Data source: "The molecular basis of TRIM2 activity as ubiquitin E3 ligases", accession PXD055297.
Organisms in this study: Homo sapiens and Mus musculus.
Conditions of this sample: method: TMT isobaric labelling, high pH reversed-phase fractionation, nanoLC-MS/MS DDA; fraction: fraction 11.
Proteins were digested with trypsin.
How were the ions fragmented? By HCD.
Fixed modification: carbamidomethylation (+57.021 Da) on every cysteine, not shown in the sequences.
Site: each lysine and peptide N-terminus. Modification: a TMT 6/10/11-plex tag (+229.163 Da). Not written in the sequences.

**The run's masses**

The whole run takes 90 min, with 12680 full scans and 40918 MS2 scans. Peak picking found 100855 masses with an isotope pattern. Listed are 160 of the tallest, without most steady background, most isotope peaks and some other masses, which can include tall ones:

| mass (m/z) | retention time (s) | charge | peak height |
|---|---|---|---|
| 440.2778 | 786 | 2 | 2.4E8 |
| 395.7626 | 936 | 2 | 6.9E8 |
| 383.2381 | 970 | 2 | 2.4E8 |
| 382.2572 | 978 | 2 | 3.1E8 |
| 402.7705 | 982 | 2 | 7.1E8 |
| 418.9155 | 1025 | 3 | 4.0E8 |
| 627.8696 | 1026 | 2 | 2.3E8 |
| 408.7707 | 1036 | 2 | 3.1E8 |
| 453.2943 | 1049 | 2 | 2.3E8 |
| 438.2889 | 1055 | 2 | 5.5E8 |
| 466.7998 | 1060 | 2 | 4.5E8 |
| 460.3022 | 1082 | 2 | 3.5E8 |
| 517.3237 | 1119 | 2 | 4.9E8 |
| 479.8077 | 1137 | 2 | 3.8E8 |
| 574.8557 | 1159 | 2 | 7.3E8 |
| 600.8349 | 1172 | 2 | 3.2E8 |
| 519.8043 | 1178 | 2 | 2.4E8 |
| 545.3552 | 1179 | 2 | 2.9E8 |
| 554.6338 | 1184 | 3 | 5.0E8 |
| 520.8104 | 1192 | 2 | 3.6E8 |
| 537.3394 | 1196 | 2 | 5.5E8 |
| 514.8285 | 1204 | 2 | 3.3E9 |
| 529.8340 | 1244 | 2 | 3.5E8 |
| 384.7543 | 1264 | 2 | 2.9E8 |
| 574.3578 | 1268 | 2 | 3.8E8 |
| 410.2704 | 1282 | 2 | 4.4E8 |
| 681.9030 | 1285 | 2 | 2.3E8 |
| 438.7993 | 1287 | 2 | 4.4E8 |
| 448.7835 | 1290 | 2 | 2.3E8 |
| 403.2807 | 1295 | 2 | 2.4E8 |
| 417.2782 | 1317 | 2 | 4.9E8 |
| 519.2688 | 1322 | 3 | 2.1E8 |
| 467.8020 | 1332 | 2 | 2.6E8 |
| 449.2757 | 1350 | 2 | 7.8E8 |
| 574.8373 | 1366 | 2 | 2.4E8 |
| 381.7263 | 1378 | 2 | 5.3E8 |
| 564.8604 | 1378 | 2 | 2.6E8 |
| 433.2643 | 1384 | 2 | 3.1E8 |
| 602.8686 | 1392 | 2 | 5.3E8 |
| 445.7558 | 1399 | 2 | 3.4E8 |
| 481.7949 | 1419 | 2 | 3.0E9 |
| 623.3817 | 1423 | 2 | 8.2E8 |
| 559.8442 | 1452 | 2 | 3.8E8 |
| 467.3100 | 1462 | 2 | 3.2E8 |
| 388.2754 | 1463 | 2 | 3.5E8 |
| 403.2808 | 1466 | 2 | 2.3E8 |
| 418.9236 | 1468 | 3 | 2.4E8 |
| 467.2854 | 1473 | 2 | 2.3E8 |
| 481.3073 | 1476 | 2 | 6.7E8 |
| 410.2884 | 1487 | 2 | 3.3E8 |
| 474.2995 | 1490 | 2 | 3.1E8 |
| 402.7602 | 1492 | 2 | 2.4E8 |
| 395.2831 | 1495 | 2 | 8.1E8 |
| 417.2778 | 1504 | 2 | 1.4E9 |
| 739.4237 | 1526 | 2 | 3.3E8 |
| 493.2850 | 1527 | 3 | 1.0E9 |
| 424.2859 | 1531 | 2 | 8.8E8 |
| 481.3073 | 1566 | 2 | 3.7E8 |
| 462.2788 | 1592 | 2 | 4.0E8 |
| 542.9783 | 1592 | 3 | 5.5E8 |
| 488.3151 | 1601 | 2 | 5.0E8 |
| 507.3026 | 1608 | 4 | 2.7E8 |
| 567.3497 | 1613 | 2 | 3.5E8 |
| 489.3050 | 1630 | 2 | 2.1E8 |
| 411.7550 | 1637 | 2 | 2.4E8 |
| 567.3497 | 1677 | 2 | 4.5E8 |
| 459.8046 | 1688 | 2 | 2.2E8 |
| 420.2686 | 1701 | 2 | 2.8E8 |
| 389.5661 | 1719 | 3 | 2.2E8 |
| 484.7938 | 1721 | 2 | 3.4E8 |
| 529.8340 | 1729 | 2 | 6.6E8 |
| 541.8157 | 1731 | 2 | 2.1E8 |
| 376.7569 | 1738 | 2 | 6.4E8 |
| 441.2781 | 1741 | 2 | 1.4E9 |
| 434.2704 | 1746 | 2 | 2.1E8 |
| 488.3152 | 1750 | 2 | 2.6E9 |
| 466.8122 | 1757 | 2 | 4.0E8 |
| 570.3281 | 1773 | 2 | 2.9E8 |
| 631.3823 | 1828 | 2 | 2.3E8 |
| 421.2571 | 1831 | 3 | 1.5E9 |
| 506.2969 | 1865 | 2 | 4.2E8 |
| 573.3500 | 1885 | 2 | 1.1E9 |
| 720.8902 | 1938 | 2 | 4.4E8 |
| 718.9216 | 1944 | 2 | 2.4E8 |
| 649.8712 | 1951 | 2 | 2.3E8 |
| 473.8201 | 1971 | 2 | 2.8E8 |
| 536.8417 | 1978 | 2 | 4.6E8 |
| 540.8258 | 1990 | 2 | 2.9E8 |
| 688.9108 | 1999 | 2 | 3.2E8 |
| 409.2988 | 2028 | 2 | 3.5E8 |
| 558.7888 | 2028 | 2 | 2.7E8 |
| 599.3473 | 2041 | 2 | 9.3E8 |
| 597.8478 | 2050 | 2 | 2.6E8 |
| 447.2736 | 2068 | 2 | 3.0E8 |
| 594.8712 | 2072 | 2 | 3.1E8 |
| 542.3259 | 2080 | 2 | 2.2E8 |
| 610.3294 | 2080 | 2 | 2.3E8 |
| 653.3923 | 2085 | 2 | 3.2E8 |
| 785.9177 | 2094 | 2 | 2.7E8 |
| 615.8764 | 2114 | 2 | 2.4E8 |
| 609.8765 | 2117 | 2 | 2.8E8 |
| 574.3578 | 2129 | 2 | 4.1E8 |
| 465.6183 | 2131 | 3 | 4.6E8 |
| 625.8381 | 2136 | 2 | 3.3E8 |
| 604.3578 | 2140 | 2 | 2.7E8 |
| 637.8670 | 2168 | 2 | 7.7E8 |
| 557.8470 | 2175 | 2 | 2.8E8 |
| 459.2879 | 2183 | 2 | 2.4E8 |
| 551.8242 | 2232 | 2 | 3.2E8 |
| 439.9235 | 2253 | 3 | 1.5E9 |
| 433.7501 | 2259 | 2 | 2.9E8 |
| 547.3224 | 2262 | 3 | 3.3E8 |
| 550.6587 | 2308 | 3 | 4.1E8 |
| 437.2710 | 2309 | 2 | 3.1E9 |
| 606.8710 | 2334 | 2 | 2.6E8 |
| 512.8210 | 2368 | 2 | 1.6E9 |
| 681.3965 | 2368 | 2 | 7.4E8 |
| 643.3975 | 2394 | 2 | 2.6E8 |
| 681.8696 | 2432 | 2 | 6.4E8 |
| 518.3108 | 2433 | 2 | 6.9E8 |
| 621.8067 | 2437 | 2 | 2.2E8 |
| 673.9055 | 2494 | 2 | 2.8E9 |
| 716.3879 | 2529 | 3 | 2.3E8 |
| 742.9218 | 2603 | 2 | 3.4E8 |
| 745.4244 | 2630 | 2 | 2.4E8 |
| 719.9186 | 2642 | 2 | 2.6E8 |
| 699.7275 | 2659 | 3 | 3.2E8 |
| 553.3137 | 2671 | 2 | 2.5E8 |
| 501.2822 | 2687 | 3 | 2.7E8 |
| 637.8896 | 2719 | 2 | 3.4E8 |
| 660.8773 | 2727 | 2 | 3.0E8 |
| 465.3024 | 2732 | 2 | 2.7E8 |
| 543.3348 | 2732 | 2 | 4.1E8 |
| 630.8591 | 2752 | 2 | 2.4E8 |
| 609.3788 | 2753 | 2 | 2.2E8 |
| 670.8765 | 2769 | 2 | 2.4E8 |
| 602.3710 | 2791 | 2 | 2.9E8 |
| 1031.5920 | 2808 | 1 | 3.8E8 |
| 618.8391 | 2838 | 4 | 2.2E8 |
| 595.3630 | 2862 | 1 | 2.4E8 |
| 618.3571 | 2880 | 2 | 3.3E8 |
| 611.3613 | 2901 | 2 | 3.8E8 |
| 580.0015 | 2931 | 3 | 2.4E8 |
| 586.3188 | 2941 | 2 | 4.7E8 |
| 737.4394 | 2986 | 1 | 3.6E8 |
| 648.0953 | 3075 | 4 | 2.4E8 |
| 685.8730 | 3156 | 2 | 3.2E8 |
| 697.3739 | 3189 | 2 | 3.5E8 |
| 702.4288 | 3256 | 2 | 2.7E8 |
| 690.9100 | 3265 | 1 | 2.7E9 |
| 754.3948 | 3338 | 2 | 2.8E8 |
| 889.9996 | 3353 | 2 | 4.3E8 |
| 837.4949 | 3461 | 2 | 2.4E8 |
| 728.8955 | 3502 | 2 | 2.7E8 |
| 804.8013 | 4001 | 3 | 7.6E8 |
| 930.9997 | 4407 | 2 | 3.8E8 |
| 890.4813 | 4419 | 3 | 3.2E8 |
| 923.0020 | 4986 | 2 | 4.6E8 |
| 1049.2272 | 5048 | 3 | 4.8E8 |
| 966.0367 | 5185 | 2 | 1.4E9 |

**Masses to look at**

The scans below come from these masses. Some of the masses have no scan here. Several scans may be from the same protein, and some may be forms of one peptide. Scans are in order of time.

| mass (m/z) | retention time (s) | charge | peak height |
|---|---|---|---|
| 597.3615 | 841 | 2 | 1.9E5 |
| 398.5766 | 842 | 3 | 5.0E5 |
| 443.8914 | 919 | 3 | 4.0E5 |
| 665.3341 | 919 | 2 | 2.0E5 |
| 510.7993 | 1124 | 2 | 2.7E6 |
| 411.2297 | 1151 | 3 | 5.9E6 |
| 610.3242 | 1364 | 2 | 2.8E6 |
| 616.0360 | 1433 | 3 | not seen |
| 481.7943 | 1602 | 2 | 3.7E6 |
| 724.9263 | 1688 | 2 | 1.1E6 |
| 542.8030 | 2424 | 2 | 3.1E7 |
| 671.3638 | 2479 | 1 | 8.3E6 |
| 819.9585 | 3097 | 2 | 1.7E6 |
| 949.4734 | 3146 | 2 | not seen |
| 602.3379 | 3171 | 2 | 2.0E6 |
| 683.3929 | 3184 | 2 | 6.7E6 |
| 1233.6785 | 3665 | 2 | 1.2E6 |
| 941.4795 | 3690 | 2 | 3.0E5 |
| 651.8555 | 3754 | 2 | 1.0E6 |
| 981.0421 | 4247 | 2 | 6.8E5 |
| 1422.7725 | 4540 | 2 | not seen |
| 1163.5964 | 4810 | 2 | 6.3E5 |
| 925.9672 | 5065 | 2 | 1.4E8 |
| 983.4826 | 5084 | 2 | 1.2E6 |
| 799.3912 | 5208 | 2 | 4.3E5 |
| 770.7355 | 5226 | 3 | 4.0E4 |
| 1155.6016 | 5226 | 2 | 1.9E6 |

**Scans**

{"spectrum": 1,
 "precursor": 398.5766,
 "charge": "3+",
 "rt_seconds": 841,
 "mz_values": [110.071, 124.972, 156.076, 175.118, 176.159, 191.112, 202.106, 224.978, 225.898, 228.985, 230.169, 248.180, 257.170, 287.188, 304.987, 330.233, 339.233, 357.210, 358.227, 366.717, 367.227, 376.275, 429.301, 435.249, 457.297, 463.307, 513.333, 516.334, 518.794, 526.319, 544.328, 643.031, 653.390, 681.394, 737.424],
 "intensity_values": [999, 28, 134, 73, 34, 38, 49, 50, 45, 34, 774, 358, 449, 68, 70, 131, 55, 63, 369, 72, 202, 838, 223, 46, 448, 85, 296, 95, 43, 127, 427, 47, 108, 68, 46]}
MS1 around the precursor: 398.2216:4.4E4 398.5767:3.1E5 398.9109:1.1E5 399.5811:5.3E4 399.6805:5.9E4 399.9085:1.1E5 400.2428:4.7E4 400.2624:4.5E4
Putative peptide: GAVSHHK
Estimated probability: 0.99
Fragment matches: 376.28 (y1); 513.33 (y2); 257.17 (y2^2); 737.42 (y4); 287.19 (b1); 358.23 (b2); 457.30 (b3); 544.33 (b4); 526.32 (b4-H2O); 330.23 (a2); 429.30 (a3); 516.33 (a4); 110.07 (imm(H)); 230.17 (whole tag)

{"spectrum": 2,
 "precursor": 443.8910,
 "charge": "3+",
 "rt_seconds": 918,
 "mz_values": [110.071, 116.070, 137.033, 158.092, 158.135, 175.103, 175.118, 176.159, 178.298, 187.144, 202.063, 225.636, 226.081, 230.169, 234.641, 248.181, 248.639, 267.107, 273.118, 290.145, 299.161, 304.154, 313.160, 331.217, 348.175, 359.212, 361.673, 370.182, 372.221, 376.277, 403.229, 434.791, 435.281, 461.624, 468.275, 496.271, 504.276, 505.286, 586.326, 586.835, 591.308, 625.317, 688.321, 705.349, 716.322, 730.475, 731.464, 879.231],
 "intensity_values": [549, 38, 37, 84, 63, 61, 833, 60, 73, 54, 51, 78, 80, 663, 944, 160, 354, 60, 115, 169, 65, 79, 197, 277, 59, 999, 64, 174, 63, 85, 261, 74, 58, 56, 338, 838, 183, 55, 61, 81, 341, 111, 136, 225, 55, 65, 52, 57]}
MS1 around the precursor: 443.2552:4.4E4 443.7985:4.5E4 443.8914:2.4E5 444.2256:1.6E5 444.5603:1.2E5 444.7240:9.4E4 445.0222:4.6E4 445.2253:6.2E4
Putative peptide: EHENSTLDR
Estimated probability: 0.99
Fragment matches: 175.12 (y1); 290.15 (y2); 403.23 (y3); 504.28 (y4); 591.31 (y5); 705.35 (y6); 359.21 (b1); 496.27 (b2); 248.64 (b2^2); 625.32 (b3); 313.16 (b3^2); 370.18 (b4^2); 158.09 (y1-NH3); 273.12 (y2-NH3); 688.32 (y6-NH3); 304.15 (b3-H2O^2); 331.22 (a1); 468.28 (a2); 267.11 (internal-HE); 110.07 (imm(H)); 230.17 (whole tag)

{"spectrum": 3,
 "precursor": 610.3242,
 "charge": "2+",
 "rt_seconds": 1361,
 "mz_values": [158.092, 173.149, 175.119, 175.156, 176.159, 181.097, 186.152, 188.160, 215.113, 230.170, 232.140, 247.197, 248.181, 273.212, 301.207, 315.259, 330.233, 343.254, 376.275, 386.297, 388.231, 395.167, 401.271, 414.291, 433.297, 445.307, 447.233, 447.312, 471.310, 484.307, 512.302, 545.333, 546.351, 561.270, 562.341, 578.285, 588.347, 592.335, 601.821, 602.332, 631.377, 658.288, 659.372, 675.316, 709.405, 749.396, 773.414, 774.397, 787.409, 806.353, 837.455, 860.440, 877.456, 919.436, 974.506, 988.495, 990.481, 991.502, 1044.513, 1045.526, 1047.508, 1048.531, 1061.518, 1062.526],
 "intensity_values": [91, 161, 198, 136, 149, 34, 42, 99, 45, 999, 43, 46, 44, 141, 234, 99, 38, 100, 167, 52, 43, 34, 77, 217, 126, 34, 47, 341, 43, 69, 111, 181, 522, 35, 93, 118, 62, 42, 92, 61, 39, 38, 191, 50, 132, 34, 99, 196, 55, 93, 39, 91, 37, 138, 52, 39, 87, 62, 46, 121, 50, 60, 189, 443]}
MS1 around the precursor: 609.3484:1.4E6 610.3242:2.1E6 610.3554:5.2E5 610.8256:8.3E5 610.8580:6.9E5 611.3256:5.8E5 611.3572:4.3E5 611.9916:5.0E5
Putative peptide: ALMNNSQGR
Estimated probability: 0.99
Fragment matches: 175.12 (y1); 232.14 (y2); 447.23 (y4); 561.27 (y5); 675.32 (y6); 806.35 (y7); 919.44 (y8); 301.21 (b1); 414.29 (b2); 545.33 (b3); 659.37 (b4); 773.41 (b5); 860.44 (b6); 988.50 (b7); 1045.53 (b8); 158.09 (y1-NH3); 215.11 (y2-NH3); 658.29 (y6-NH3); 395.17 (y7-NH3^2); 273.21 (a1); 386.30 (a2); 631.38 (a4); 230.17 (whole tag)

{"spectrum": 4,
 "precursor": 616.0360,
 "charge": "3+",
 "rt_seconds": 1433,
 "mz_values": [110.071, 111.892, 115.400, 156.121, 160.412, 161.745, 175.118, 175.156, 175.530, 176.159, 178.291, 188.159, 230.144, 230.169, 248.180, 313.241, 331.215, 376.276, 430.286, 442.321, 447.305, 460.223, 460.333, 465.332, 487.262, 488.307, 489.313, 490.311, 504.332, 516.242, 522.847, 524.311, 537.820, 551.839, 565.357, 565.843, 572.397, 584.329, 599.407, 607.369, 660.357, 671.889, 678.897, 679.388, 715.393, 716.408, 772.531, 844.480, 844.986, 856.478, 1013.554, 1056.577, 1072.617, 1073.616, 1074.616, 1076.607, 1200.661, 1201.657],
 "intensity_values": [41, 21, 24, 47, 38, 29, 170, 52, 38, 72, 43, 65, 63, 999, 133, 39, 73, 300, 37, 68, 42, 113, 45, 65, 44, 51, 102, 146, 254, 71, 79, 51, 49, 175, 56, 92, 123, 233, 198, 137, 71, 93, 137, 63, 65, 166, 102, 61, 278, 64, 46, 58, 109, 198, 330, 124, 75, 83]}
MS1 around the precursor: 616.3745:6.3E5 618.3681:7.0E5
Putative peptide: no confident match

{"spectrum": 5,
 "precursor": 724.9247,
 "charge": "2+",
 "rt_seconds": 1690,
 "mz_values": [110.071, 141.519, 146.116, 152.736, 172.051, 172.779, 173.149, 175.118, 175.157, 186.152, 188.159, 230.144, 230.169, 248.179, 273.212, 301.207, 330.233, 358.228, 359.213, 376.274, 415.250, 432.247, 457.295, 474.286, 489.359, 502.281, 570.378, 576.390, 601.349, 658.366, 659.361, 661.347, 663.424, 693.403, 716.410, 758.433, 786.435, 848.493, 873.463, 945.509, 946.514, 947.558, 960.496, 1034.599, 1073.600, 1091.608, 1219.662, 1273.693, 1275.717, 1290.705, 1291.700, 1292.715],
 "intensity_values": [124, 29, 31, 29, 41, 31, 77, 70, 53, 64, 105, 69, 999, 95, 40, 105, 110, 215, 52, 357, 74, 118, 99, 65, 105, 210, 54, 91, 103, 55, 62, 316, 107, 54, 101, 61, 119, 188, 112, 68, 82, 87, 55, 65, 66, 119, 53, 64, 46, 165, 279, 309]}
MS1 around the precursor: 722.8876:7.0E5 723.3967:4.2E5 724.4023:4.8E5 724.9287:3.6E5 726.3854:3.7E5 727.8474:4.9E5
Putative peptide: QGSVGQSSLK
Estimated probability: 0.99
Fragment matches: 376.27 (y1); 489.36 (y2); 576.39 (y3); 663.42 (y4); 848.49 (y6); 947.56 (y7); 474.29 (y7^2); 1034.60 (y8); 1091.61 (y9); 358.23 (b1); 415.25 (b2); 502.28 (b3); 601.35 (b4); 658.37 (b5); 786.44 (b6); 873.46 (b7); 960.50 (b8); 330.23 (a1); 758.43 (a6); 716.41 (prec-NH3^2); 230.17 (whole tag)

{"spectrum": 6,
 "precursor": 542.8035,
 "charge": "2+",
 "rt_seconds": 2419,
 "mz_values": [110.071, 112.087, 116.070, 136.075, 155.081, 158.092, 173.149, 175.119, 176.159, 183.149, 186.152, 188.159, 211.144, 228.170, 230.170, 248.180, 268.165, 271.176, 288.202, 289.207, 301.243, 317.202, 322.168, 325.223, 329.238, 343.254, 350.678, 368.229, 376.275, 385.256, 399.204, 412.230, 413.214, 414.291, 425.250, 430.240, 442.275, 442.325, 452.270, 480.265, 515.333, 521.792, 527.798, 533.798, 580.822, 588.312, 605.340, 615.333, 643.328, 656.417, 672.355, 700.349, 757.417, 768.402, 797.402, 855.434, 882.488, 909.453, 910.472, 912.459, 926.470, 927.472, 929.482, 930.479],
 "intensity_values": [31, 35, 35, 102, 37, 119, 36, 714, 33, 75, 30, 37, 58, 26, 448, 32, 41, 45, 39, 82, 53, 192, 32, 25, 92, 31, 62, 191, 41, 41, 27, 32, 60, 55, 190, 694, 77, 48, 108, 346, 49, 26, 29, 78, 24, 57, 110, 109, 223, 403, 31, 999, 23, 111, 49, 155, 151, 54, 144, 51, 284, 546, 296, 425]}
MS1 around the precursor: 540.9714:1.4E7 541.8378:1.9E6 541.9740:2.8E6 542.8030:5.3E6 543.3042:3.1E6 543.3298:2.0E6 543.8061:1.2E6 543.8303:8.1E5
Putative peptide: SYYGPLR
Estimated probability: 0.99
Fragment matches: 175.12 (y1); 288.20 (y2); 385.26 (y3); 442.28 (y4); 605.34 (y5); 768.40 (y6); 317.20 (b1); 480.27 (b2); 643.33 (b3); 700.35 (b4); 797.40 (b5); 158.09 (y1-NH3); 271.18 (y2-NH3); 368.23 (y3-NH3); 425.25 (y4-NH3); 588.31 (y5-NH3); 289.21 (a1); 452.27 (a2); 615.33 (a3); 672.36 (a4); 533.80 (prec-H2O^2); 155.08 (internal-GP); 183.15 (internal-PL-CO); 211.14 (internal-PL); 268.17 (internal-GPL); 112.09 (imm(R-NH3)); 136.08 (imm(Y)); 230.17 (whole tag)

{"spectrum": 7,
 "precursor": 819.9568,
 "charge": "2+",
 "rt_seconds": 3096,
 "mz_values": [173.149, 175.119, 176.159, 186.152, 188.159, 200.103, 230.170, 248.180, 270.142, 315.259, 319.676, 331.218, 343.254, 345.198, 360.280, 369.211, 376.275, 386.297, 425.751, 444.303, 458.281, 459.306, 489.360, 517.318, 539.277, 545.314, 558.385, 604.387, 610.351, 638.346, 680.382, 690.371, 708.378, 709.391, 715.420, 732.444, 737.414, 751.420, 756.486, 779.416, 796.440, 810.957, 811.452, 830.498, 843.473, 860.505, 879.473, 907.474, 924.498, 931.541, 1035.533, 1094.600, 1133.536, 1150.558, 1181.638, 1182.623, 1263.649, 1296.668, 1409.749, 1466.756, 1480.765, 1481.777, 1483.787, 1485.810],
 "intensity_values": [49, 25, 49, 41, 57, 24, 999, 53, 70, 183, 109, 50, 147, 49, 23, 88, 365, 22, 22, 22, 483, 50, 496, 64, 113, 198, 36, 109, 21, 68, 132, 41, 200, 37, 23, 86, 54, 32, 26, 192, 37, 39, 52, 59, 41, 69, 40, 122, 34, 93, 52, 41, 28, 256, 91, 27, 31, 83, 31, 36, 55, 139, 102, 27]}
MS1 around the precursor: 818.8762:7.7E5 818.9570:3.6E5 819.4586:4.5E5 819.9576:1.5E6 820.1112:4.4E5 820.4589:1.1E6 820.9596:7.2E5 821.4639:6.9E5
Putative peptide: IDSYAQQDLK
Estimated probability: 0.99
Fragment matches: 376.28 (y1); 489.36 (y2); 604.39 (y3); 732.44 (y4); 860.51 (y5); 931.54 (y6); 1094.60 (y7); 1181.64 (y8); 1296.67 (y9); 343.25 (b1); 458.28 (b2); 545.31 (b3); 708.38 (b4); 779.42 (b5); 907.47 (b6); 1035.53 (b7); 1150.56 (b8); 1263.65 (b9); 715.42 (y4-NH3); 843.47 (y5-NH3); 690.37 (b4-H2O); 1133.54 (b8-NH3); 315.26 (a1); 517.32 (a3); 680.38 (a4); 751.42 (a5); 879.47 (a6); 810.96 (prec-H2O^2); 811.45 (prec-NH3^2); 200.10 (internal-AQ); 230.17 (whole tag)

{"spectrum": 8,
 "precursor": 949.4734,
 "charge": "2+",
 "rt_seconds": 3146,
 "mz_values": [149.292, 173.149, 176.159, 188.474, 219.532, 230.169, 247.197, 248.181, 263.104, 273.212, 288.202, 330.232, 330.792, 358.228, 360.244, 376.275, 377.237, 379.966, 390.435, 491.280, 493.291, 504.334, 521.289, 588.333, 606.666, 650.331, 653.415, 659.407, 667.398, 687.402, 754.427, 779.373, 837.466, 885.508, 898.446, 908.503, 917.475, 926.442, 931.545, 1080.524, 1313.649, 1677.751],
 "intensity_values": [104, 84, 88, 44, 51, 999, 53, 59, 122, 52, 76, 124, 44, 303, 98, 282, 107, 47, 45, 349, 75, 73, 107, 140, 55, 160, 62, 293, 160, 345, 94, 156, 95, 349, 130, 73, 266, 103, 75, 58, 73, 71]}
Putative peptide: QYEEFAM[+15.9949]SYQK
Estimated probability: 0.99
Fragment matches: 376.28 (y1); 504.33 (y2); 667.40 (y3); 754.43 (y4); 358.23 (b1); 521.29 (b2); 650.33 (b3); 779.37 (b4); 926.44 (b5); 837.47 (y5-CH4SO); 908.50 (y6-CH4SO); 1313.65 (y9-CH4SO); 1080.52 (b7-CH4SO); 330.23 (a1); 493.29 (a2); 898.45 (a5); 917.48 (prec-CH4SO^2); 230.17 (whole tag)

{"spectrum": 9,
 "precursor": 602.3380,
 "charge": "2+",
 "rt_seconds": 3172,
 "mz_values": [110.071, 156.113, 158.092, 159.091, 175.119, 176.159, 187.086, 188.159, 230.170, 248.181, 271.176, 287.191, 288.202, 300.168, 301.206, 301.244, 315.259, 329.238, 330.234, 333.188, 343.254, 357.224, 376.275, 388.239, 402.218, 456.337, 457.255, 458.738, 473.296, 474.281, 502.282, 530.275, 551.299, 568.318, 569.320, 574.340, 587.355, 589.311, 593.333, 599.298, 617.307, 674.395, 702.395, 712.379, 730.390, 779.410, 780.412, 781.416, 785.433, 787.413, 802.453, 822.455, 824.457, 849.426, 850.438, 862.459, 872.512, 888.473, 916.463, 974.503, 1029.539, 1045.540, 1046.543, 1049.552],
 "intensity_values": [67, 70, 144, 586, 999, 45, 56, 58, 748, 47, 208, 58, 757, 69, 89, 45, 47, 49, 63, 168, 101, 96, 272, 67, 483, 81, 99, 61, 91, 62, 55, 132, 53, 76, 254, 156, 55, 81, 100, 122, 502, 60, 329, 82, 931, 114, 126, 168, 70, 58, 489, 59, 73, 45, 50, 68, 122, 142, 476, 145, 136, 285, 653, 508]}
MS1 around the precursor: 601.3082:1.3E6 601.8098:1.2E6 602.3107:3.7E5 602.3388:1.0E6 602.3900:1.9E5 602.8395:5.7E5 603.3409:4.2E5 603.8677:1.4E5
Putative peptide: GDQSLWIR
Estimated probability: 0.99
Fragment matches: 175.12 (y1); 288.20 (y2); 474.28 (y3); 674.40 (y5); 802.45 (y6); 287.19 (b1); 402.22 (b2); 530.28 (b3); 617.31 (b4); 730.39 (b5); 916.46 (b6); 158.09 (y1-NH3); 271.18 (y2-NH3); 457.26 (y3-NH3); 785.43 (y6-NH3); 599.30 (b4-H2O); 712.38 (b5-H2O); 502.28 (a3); 589.31 (a4); 702.40 (a5); 888.47 (a6); 593.33 (prec-H2O^2); 300.17 (internal-LW); 159.09 (imm(W)); 230.17 (whole tag)

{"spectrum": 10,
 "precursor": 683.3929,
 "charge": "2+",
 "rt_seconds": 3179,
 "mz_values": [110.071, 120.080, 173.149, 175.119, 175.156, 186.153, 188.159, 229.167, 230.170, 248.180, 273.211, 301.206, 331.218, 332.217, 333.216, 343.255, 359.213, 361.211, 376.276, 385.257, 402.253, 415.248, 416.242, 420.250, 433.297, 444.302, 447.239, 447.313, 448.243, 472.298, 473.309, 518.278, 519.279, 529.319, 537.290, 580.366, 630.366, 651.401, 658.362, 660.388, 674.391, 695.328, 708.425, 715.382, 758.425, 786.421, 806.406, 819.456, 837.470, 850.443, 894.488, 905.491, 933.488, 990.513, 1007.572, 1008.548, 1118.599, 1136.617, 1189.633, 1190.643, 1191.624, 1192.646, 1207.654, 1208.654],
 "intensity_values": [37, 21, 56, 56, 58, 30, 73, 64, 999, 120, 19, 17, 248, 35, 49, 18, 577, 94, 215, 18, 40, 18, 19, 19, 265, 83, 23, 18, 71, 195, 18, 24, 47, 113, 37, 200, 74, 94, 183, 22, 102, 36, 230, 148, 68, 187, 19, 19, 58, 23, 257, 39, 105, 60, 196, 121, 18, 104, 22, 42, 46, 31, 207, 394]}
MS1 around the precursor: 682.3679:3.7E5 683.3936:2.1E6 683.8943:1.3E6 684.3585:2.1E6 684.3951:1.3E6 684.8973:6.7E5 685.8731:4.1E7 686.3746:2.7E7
Putative peptide: ELGEGAFGK
Estimated probability: 0.99
Fragment matches: 376.28 (y1); 433.30 (y2); 580.37 (y3); 651.40 (y4); 708.43 (y5); 837.47 (y6); 894.49 (y7); 1007.57 (y8); 359.21 (b1); 472.30 (b2); 529.32 (b3); 658.36 (b4); 715.38 (b5); 786.42 (b6); 933.49 (b7); 990.51 (b8); 819.46 (y6-H2O); 331.22 (a1); 444.30 (a2); 630.37 (a4); 758.43 (a6); 905.49 (a7); 674.39 (prec-H2O^2); 120.08 (imm(F)); 230.17 (whole tag)

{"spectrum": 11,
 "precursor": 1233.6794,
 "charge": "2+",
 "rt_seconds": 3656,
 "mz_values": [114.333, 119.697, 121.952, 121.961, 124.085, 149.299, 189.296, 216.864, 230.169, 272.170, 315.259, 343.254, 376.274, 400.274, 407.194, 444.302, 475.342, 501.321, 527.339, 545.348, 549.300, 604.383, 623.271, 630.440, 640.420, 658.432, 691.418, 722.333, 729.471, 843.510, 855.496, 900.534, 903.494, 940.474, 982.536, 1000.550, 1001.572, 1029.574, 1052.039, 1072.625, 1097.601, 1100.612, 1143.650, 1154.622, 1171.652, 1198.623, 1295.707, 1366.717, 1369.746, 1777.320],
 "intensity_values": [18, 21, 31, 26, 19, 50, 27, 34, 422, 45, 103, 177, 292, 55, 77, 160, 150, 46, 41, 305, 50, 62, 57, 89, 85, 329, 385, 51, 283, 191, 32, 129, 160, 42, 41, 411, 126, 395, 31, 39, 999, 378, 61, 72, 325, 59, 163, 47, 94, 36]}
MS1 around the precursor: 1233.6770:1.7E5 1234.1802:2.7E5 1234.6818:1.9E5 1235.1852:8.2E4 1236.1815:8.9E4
Putative peptide: LTTLANGEAAPTPPPDSEVK
Estimated probability: 0.99
Fragment matches: 376.27 (y1); 475.34 (y2); 604.38 (y3); 691.42 (y4); 903.49 (y6); 1000.55 (y7); 1097.60 (y8); 1295.71 (y10); 343.25 (b1); 444.30 (b2); 545.35 (b3); 658.43 (b4); 729.47 (b5); 843.51 (b6); 900.53 (b7); 1029.57 (b8); 1100.61 (b9); 1171.65 (b10); 1369.75 (b12); 982.54 (y7-H2O); 527.34 (b3-H2O); 640.42 (b4-H2O); 1154.62 (b10-NH3); 315.26 (a1); 630.44 (a4); 1143.65 (a10); 407.19 (internal-PPPD); 230.17 (whole tag)

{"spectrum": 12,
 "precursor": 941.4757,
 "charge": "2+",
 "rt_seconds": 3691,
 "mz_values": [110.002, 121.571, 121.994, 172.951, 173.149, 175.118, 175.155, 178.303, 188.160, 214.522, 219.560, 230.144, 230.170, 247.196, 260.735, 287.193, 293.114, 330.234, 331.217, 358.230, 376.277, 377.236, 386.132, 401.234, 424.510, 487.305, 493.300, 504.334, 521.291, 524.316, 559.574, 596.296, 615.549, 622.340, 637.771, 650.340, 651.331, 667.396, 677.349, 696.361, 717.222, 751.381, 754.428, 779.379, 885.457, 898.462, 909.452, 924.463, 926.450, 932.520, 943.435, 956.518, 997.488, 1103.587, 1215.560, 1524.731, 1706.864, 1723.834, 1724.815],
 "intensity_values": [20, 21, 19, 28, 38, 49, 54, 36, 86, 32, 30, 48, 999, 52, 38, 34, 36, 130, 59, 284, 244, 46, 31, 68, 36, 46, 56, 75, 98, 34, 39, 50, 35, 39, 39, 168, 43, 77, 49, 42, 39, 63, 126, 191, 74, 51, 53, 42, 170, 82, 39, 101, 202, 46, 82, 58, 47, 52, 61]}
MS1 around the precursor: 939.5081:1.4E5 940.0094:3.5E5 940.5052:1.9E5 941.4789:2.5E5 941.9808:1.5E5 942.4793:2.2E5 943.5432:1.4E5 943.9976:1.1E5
Compared with scan 8, the neutral mass is about 16.00 Da lighter. Recurring here: that scan's b2, b3, b4, b5, y1, y2, y3 and y4.
Putative peptide: QYEEFAMSYQK
Estimated probability: 0.99
Fragment matches: 376.28 (y1); 504.33 (y2); 667.40 (y3); 754.43 (y4); 956.52 (y6); 1103.59 (y7); 1524.73 (y10); 358.23 (b1); 521.29 (b2); 650.34 (b3); 779.38 (b4); 926.45 (b5); 997.49 (b6); 1215.56 (b8); 487.31 (y2-NH3); 330.23 (a1); 493.30 (a2); 622.34 (a3); 751.38 (a4); 293.11 (internal-YE); 230.17 (whole tag)

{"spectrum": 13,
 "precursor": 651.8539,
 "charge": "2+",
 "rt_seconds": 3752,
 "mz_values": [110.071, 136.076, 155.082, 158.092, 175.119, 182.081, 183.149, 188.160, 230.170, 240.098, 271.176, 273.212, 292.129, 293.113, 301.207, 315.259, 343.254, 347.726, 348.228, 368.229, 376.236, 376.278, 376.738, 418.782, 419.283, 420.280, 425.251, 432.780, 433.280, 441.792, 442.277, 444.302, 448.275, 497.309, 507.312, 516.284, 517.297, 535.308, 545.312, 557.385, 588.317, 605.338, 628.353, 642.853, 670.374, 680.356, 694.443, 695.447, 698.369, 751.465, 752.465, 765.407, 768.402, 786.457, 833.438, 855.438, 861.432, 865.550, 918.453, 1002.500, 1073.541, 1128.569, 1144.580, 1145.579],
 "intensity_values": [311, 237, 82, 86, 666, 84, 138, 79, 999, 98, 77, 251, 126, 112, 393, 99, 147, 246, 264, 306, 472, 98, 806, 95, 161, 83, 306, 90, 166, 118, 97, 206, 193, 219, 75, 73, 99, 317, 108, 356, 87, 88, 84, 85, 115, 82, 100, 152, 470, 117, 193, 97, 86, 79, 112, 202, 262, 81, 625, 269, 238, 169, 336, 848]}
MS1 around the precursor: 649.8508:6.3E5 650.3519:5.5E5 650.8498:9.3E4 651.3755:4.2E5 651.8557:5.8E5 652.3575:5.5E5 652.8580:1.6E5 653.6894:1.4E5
Against scan 6, this peptide measures about 218.10 Da heavier. Shared peaks include scan 6's y1, y4, y5 and y6. Shifted by that mass: scan 6's b1 to 535.31 (b3 here), b2 to 698.37 (b4 here), b3 to 861.43 (b5 here), b4 to 918.45 (b6 here).
Putative peptide: AFSYYGPLR
Estimated probability: 0.99
Fragment matches: 175.12 (y1); 442.28 (y4); 605.34 (y5); 768.40 (y6); 855.44 (y7); 1002.50 (y8); 301.21 (b1); 448.28 (b2); 535.31 (b3); 698.37 (b4); 861.43 (b5); 918.45 (b6); 158.09 (y1-NH3); 271.18 (y2-NH3); 368.23 (y3-NH3); 425.25 (y4-NH3); 588.32 (y5-NH3); 517.30 (b3-H2O); 680.36 (b4-H2O); 273.21 (a1); 420.28 (a2); 507.31 (a3); 670.37 (a4); 833.44 (a5); 642.85 (prec-H2O^2); 136.08 (imm(Y)); 230.17 (whole tag)

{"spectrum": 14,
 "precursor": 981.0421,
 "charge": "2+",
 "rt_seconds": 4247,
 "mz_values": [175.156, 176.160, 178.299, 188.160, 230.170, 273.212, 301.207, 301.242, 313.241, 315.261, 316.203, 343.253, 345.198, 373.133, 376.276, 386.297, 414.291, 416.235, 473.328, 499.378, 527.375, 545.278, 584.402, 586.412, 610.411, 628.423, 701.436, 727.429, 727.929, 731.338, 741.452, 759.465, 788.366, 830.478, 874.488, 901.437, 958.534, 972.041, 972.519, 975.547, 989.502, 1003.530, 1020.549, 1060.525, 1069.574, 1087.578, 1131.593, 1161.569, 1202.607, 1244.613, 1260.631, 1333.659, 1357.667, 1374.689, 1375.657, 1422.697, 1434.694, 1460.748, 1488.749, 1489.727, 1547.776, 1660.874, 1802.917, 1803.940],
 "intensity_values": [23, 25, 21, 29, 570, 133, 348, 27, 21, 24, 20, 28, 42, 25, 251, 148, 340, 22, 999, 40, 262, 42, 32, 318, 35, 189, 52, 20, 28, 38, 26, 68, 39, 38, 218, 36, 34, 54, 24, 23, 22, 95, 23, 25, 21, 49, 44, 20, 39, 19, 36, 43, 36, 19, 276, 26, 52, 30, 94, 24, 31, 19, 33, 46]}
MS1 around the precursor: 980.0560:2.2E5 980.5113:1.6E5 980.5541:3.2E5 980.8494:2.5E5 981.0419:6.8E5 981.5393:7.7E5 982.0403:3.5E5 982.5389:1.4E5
Putative peptide: AILTMDEQEDLPK
Estimated probability: 0.90
Fragment matches: 376.28 (y1); 473.33 (y2); 586.41 (y3); 701.44 (y4); 830.48 (y5); 958.53 (y6); 1087.58 (y7); 1202.61 (y8); 1333.66 (y9); 1434.69 (y10); 1547.78 (y11); 1660.87 (y12); 301.21 (b1); 414.29 (b2); 527.38 (b3); 628.42 (b4); 759.47 (b5); 874.49 (b6); 1003.53 (b7); 1131.59 (b8); 1260.63 (b9); 1375.66 (b10); 1488.75 (b11); 1069.57 (y7-H2O); 610.41 (b4-H2O); 741.45 (b5-H2O); 1357.67 (b10-H2O); 273.21 (a1); 386.30 (a2); 499.38 (a3); 1460.75 (a11); 972.04 (prec-H2O^2); 972.52 (prec-NH3^2); 373.13 (internal-DEQ); 230.17 (whole tag)
Probably co-isolated: DAEGEGLSATTLLPK/2 at m/z 980.56, with 416.24 (b2); 545.28 (b3); 731.34 (b5); 788.37 (b6); 1374.69 (b12)

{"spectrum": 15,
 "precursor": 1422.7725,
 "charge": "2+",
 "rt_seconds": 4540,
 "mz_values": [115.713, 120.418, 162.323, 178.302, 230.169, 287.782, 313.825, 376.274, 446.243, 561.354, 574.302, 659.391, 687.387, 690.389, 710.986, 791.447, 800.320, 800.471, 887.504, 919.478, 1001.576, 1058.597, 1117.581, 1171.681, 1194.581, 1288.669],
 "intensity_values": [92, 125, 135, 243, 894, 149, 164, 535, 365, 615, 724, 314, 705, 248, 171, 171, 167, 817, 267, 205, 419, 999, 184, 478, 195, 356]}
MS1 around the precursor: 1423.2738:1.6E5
Putative peptide: SEQLLSTQGDASQVIGPLTEGQK
Estimated probability: 0.99
Fragment matches: 376.27 (y1); 561.35 (y3); 690.39 (y4); 791.45 (y5); 1001.58 (y7); 1058.60 (y8); 1171.68 (y9); 446.24 (b2); 574.30 (b3); 687.39 (b4); 800.47 (b5); 887.50 (b6); 1288.67 (b10); 659.39 (a4); 230.17 (whole tag)

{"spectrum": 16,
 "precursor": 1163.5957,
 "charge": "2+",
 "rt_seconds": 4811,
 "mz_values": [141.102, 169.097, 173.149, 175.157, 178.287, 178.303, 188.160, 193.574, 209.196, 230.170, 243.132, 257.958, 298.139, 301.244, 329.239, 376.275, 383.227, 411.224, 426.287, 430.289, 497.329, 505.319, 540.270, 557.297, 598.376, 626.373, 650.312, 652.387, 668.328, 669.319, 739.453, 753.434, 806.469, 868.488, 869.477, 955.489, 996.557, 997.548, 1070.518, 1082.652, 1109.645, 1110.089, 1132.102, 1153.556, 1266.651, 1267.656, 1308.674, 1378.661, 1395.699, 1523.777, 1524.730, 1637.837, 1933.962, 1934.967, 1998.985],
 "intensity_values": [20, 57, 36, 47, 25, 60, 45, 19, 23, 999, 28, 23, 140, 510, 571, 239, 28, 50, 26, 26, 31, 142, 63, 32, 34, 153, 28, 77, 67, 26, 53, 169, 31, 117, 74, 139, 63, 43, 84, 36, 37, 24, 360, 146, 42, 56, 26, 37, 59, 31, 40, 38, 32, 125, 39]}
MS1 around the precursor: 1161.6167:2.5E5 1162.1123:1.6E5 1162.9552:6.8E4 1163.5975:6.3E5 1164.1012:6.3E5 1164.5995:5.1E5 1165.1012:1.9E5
Putative peptide: VPAELEQIM[+15.9949]DSDTFEK
Estimated probability: 0.99
Fragment matches: 376.28 (y1); 505.32 (y2); 652.39 (y3); 753.43 (y4); 955.49 (y6); 1070.52 (y7); 329.24 (b1); 426.29 (b2); 497.33 (b3); 626.37 (b4); 739.45 (b5); 868.49 (b6); 996.56 (b7); 1109.65 (b8); 1153.56 (y8-CH4SO); 1933.96 (y15-CH4SO); 301.24 (a1); 598.38 (a4); 141.10 (internal-PA-CO); 169.10 (internal-PA); 243.13 (internal-EL); 298.14 (internal-PAE); 411.22 (internal-PAEL); 540.27 (internal-PAELE); 668.33 (internal-PAELEQ); 230.17 (whole tag)

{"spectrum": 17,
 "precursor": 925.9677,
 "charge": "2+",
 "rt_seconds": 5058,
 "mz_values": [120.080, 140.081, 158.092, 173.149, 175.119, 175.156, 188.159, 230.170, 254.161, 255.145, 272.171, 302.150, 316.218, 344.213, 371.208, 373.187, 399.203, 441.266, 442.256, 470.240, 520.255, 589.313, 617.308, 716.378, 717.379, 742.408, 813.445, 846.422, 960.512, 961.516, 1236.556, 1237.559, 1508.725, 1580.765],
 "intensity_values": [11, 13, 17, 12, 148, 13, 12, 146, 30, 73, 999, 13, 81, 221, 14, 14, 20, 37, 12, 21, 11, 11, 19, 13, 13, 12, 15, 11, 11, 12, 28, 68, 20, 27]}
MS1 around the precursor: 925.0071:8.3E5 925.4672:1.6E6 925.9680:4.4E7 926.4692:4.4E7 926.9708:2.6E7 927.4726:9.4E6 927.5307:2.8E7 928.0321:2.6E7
Putative peptide: NPPGFAFVEFEDPR
Estimated probability: 0.99
Fragment matches: 175.12 (y1); 272.17 (y2); 344.21 (b1); 441.27 (b2); 742.41 (b5); 813.45 (b6); 960.51 (b7); 158.09 (y1-NH3); 254.16 (y2-H2O); 255.15 (y2-NH3); 316.22 (a1); 302.15 (internal-PGF); 373.19 (internal-PGFA); 399.20 (internal-PPGF); 470.24 (internal-PPGFA); 520.26 (internal-PGFAF); 617.31 (internal-PPGFAF); 120.08 (imm(F)); 230.17 (whole tag); 961.52 (b7 iso1)

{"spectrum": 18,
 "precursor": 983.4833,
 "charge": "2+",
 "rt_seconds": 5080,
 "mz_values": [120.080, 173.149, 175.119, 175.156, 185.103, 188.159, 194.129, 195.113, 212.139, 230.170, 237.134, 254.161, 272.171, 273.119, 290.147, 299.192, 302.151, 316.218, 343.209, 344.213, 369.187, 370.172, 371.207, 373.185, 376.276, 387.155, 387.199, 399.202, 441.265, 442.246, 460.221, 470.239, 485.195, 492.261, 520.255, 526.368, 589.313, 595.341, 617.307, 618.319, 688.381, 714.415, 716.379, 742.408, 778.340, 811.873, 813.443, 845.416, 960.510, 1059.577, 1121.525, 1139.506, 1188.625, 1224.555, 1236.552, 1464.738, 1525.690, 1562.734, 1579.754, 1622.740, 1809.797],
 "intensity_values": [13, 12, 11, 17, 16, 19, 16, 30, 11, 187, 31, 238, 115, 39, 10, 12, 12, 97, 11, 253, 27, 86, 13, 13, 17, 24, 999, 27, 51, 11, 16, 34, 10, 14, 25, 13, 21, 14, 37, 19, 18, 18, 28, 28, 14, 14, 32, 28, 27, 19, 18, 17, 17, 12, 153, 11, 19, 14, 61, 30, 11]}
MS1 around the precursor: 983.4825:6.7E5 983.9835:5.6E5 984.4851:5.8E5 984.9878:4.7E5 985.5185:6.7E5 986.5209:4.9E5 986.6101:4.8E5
Compared with scan 17, the neutral mass is about 115.03 Da heavier. Shared peaks include scan 17's b1, b2, b5, b6 and b7. Moved by the same mass: scan 17's y1 to 290.15 (y2 here), y2 to 387.20 (y3 here).
Putative peptide: NPPGFAFVEFEDPRD
Estimated probability: 0.99
Fragment matches: 290.15 (y2); 387.20 (y3); 778.34 (y6); 1224.56 (y10); 1525.69 (y13); 1622.74 (y14); 811.87 (y14^2); 344.21 (b1); 441.27 (b2); 595.34 (b4); 742.41 (b5); 813.44 (b6); 960.51 (b7); 1059.58 (b8); 1188.63 (b9); 1464.74 (b11); 1579.75 (b12); 273.12 (y2-NH3); 369.19 (y3-H2O); 370.17 (y3-NH3); 485.20 (y4-NH3); 1562.73 (b12-NH3); 316.22 (a1); 714.42 (a5); 195.11 (internal-PP); 254.16 (internal-PR); 302.15 (internal-PGF); 373.19 (internal-PGFA); 399.20 (internal-PPGF); 470.24 (internal-PPGFA); 520.26 (internal-PGFAF); 617.31 (internal-PPGFAF); 120.08 (imm(F)); 230.17 (whole tag)

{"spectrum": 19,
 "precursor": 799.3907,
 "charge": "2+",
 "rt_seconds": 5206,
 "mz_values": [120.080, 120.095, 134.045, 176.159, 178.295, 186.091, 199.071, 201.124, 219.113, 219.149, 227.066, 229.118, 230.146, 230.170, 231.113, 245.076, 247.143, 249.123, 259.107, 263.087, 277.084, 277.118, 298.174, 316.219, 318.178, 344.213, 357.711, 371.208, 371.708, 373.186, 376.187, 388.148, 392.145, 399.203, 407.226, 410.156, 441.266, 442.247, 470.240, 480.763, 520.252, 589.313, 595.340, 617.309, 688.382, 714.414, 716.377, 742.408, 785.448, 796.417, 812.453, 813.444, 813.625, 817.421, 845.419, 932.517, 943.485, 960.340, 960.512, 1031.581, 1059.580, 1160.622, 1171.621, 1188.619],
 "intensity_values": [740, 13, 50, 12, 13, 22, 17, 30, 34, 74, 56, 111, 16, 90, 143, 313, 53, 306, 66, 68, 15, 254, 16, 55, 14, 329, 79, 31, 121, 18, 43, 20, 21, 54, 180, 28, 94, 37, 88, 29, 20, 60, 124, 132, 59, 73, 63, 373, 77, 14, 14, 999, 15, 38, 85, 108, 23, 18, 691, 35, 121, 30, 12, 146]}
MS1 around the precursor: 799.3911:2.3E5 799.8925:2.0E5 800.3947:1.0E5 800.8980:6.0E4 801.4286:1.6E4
Relative to scan 17, this peptide measures about 253.15 Da lighter. Recurring here: scan 17's b1, b2, b5, b6 and b7.
Putative peptide: NPPGFAFVEFED
Estimated probability: 0.99
Fragment matches: 134.05 (y1); 263.09 (y2); 410.16 (y3); 344.21 (b1); 441.27 (b2); 595.34 (b4); 742.41 (b5); 813.44 (b6); 960.51 (b7); 1059.58 (b8); 1188.62 (b9); 245.08 (y2-H2O); 392.15 (y3-H2O); 796.42 (b6-NH3); 943.49 (b7-NH3); 316.22 (a1); 714.41 (a5); 785.45 (a6); 932.52 (a7); 1031.58 (a8); 1160.62 (a9); 201.12 (internal-VE-CO); 219.11 (internal-FA); 219.15 (internal-FV-CO); 229.12 (internal-VE); 247.14 (internal-FV); 249.12 (internal-EF-CO); 259.11 (internal-EF-H2O); 277.12 (internal-EF); 318.18 (internal-AFV); 373.19 (internal-PGFA); 376.19 (internal-FVE); 399.20 (internal-PPGF); 470.24 (internal-PPGFA); 520.25 (internal-PGFAF); 617.31 (internal-PPGFAF); 120.08 (imm(F)); 230.17 (whole tag)

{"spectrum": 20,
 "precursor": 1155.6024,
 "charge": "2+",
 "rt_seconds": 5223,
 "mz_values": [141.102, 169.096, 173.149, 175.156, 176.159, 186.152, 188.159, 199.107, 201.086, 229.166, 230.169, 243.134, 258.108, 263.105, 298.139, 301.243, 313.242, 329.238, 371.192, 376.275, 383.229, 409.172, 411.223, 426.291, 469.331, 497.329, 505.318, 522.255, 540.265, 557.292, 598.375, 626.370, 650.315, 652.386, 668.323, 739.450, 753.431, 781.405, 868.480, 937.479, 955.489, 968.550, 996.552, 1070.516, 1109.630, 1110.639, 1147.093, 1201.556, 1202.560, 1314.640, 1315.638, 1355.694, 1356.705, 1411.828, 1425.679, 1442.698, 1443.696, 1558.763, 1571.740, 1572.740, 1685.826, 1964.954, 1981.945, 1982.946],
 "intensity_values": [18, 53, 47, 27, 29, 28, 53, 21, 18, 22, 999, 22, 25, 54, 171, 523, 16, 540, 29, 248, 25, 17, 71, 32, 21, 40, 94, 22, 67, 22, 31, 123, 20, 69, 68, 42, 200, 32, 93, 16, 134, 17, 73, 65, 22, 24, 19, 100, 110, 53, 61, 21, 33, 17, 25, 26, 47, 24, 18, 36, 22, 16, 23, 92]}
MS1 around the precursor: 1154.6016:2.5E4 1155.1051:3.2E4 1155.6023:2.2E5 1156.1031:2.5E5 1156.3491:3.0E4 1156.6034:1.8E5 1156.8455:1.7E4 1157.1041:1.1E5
Compared with scan 16, this peptide measures about 15.99 Da lighter. The peaks in common include that scan's b7, b8, y1, y2, y3, y4, y6 and y7.
Putative peptide: VPAELEQIMDSDTFEK
Estimated probability: 0.99
Fragment matches: 376.28 (y1); 505.32 (y2); 652.39 (y3); 753.43 (y4); 955.49 (y6); 1070.52 (y7); 1201.56 (y8); 1314.64 (y9); 1442.70 (y10); 1571.74 (y11); 1981.95 (y15); 329.24 (b1); 426.29 (b2); 497.33 (b3); 626.37 (b4); 739.45 (b5); 996.55 (b7); 1109.63 (b8); 1355.69 (b10); 937.48 (y6-H2O); 1425.68 (y10-NH3); 301.24 (a1); 469.33 (a3); 598.38 (a4); 1147.09 (prec-NH3^2); 141.10 (internal-PA-CO); 169.10 (internal-PA); 201.09 (internal-AE); 243.13 (internal-EL); 258.11 (internal-EQ); 298.14 (internal-PAE); 371.19 (internal-LEQ); 411.22 (internal-PAEL); 540.27 (internal-PAELE); 668.32 (internal-PAELEQ); 230.17 (whole tag); 1110.64 (b8 iso1); 1202.56 (y8 iso1); 1315.64 (y9 iso1); 1356.71 (b10 iso1)

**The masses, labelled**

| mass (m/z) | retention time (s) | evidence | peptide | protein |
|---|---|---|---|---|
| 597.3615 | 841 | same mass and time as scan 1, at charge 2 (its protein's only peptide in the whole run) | GAVSHHK | Eloa (rests on one peptide) |
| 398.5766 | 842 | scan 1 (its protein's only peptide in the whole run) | GAVSHHK | Eloa (rests on one peptide) |
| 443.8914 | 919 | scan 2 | EHENSTLDR | Daam1 |
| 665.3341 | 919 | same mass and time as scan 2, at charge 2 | EHENSTLDR | Daam1 |
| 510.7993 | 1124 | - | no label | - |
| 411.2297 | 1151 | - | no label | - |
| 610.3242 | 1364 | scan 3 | ALMNNSQGR | Daam1 (or a close relative) |
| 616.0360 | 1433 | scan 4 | no label | - |
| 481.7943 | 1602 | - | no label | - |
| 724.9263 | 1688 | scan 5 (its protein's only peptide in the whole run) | QGSVGQSSLK | Ddx11 (rests on one peptide) |
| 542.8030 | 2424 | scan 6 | SYYGPLR | Srsf7 |
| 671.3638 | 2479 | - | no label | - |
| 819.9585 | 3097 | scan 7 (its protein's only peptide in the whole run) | IDSYAQQDLK | Tspan4 (rests on one peptide) |
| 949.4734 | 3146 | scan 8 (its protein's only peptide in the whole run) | QYEEFAM[+15.9949]SYQK | Upf2 (rests on one peptide) |
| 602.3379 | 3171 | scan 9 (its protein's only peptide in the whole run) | GDQSLWIR | Ntn1 (rests on one peptide) |
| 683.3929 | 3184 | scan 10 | ELGEGAFGK | Ntrk3 (or a close relative) |
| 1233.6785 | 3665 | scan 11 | LTTLANGEAAPTPPPDSEVK | Ddx18 |
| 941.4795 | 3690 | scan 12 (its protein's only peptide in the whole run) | QYEEFAMSYQK | Upf2 (rests on one peptide) |
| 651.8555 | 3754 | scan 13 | AFSYYGPLR | Srsf7 |
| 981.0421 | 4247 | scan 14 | AILTMDEQEDLPK | Daam1 |
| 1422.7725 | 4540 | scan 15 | SEQLLSTQGDASQVIGPLTEGQK | Cog5 |
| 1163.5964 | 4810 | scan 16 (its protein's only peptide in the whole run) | VPAELEQIM[+15.9949]DSDTFEK | Zmpste24 (rests on one peptide) |
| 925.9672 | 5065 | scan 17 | NPPGFAFVEFEDPR | Srsf7 (or a close relative) |
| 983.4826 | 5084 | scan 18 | NPPGFAFVEFEDPRD | Srsf7 (or a close relative) |
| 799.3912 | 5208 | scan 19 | NPPGFAFVEFED | Srsf7 (or a close relative) |
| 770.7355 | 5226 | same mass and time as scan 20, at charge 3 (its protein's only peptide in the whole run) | VPAELEQIMDSDTFEK | Zmpste24 (rests on one peptide) |
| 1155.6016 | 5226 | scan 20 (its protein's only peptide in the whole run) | VPAELEQIMDSDTFEK | Zmpste24 (rests on one peptide) |

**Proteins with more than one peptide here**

- Scans 2, 3 and 14: 3 peptides of Disheveled-associated activator of morphogenesis 1 (Daam1, Q8BPM0). These scans cover residues 187-195, 322-330 and 712-724 of its 1077 residues. 1 of the peptides could also come from a close relative.
- Scans 6, 13, 17, 18 and 19: 5 peptides of Serine/arginine-rich splicing factor 7 (Srsf7, Q8BL97). These scans cover residues 59-67 and 74-88 of its 267 residues. 3 of the peptides could also come from a close relative.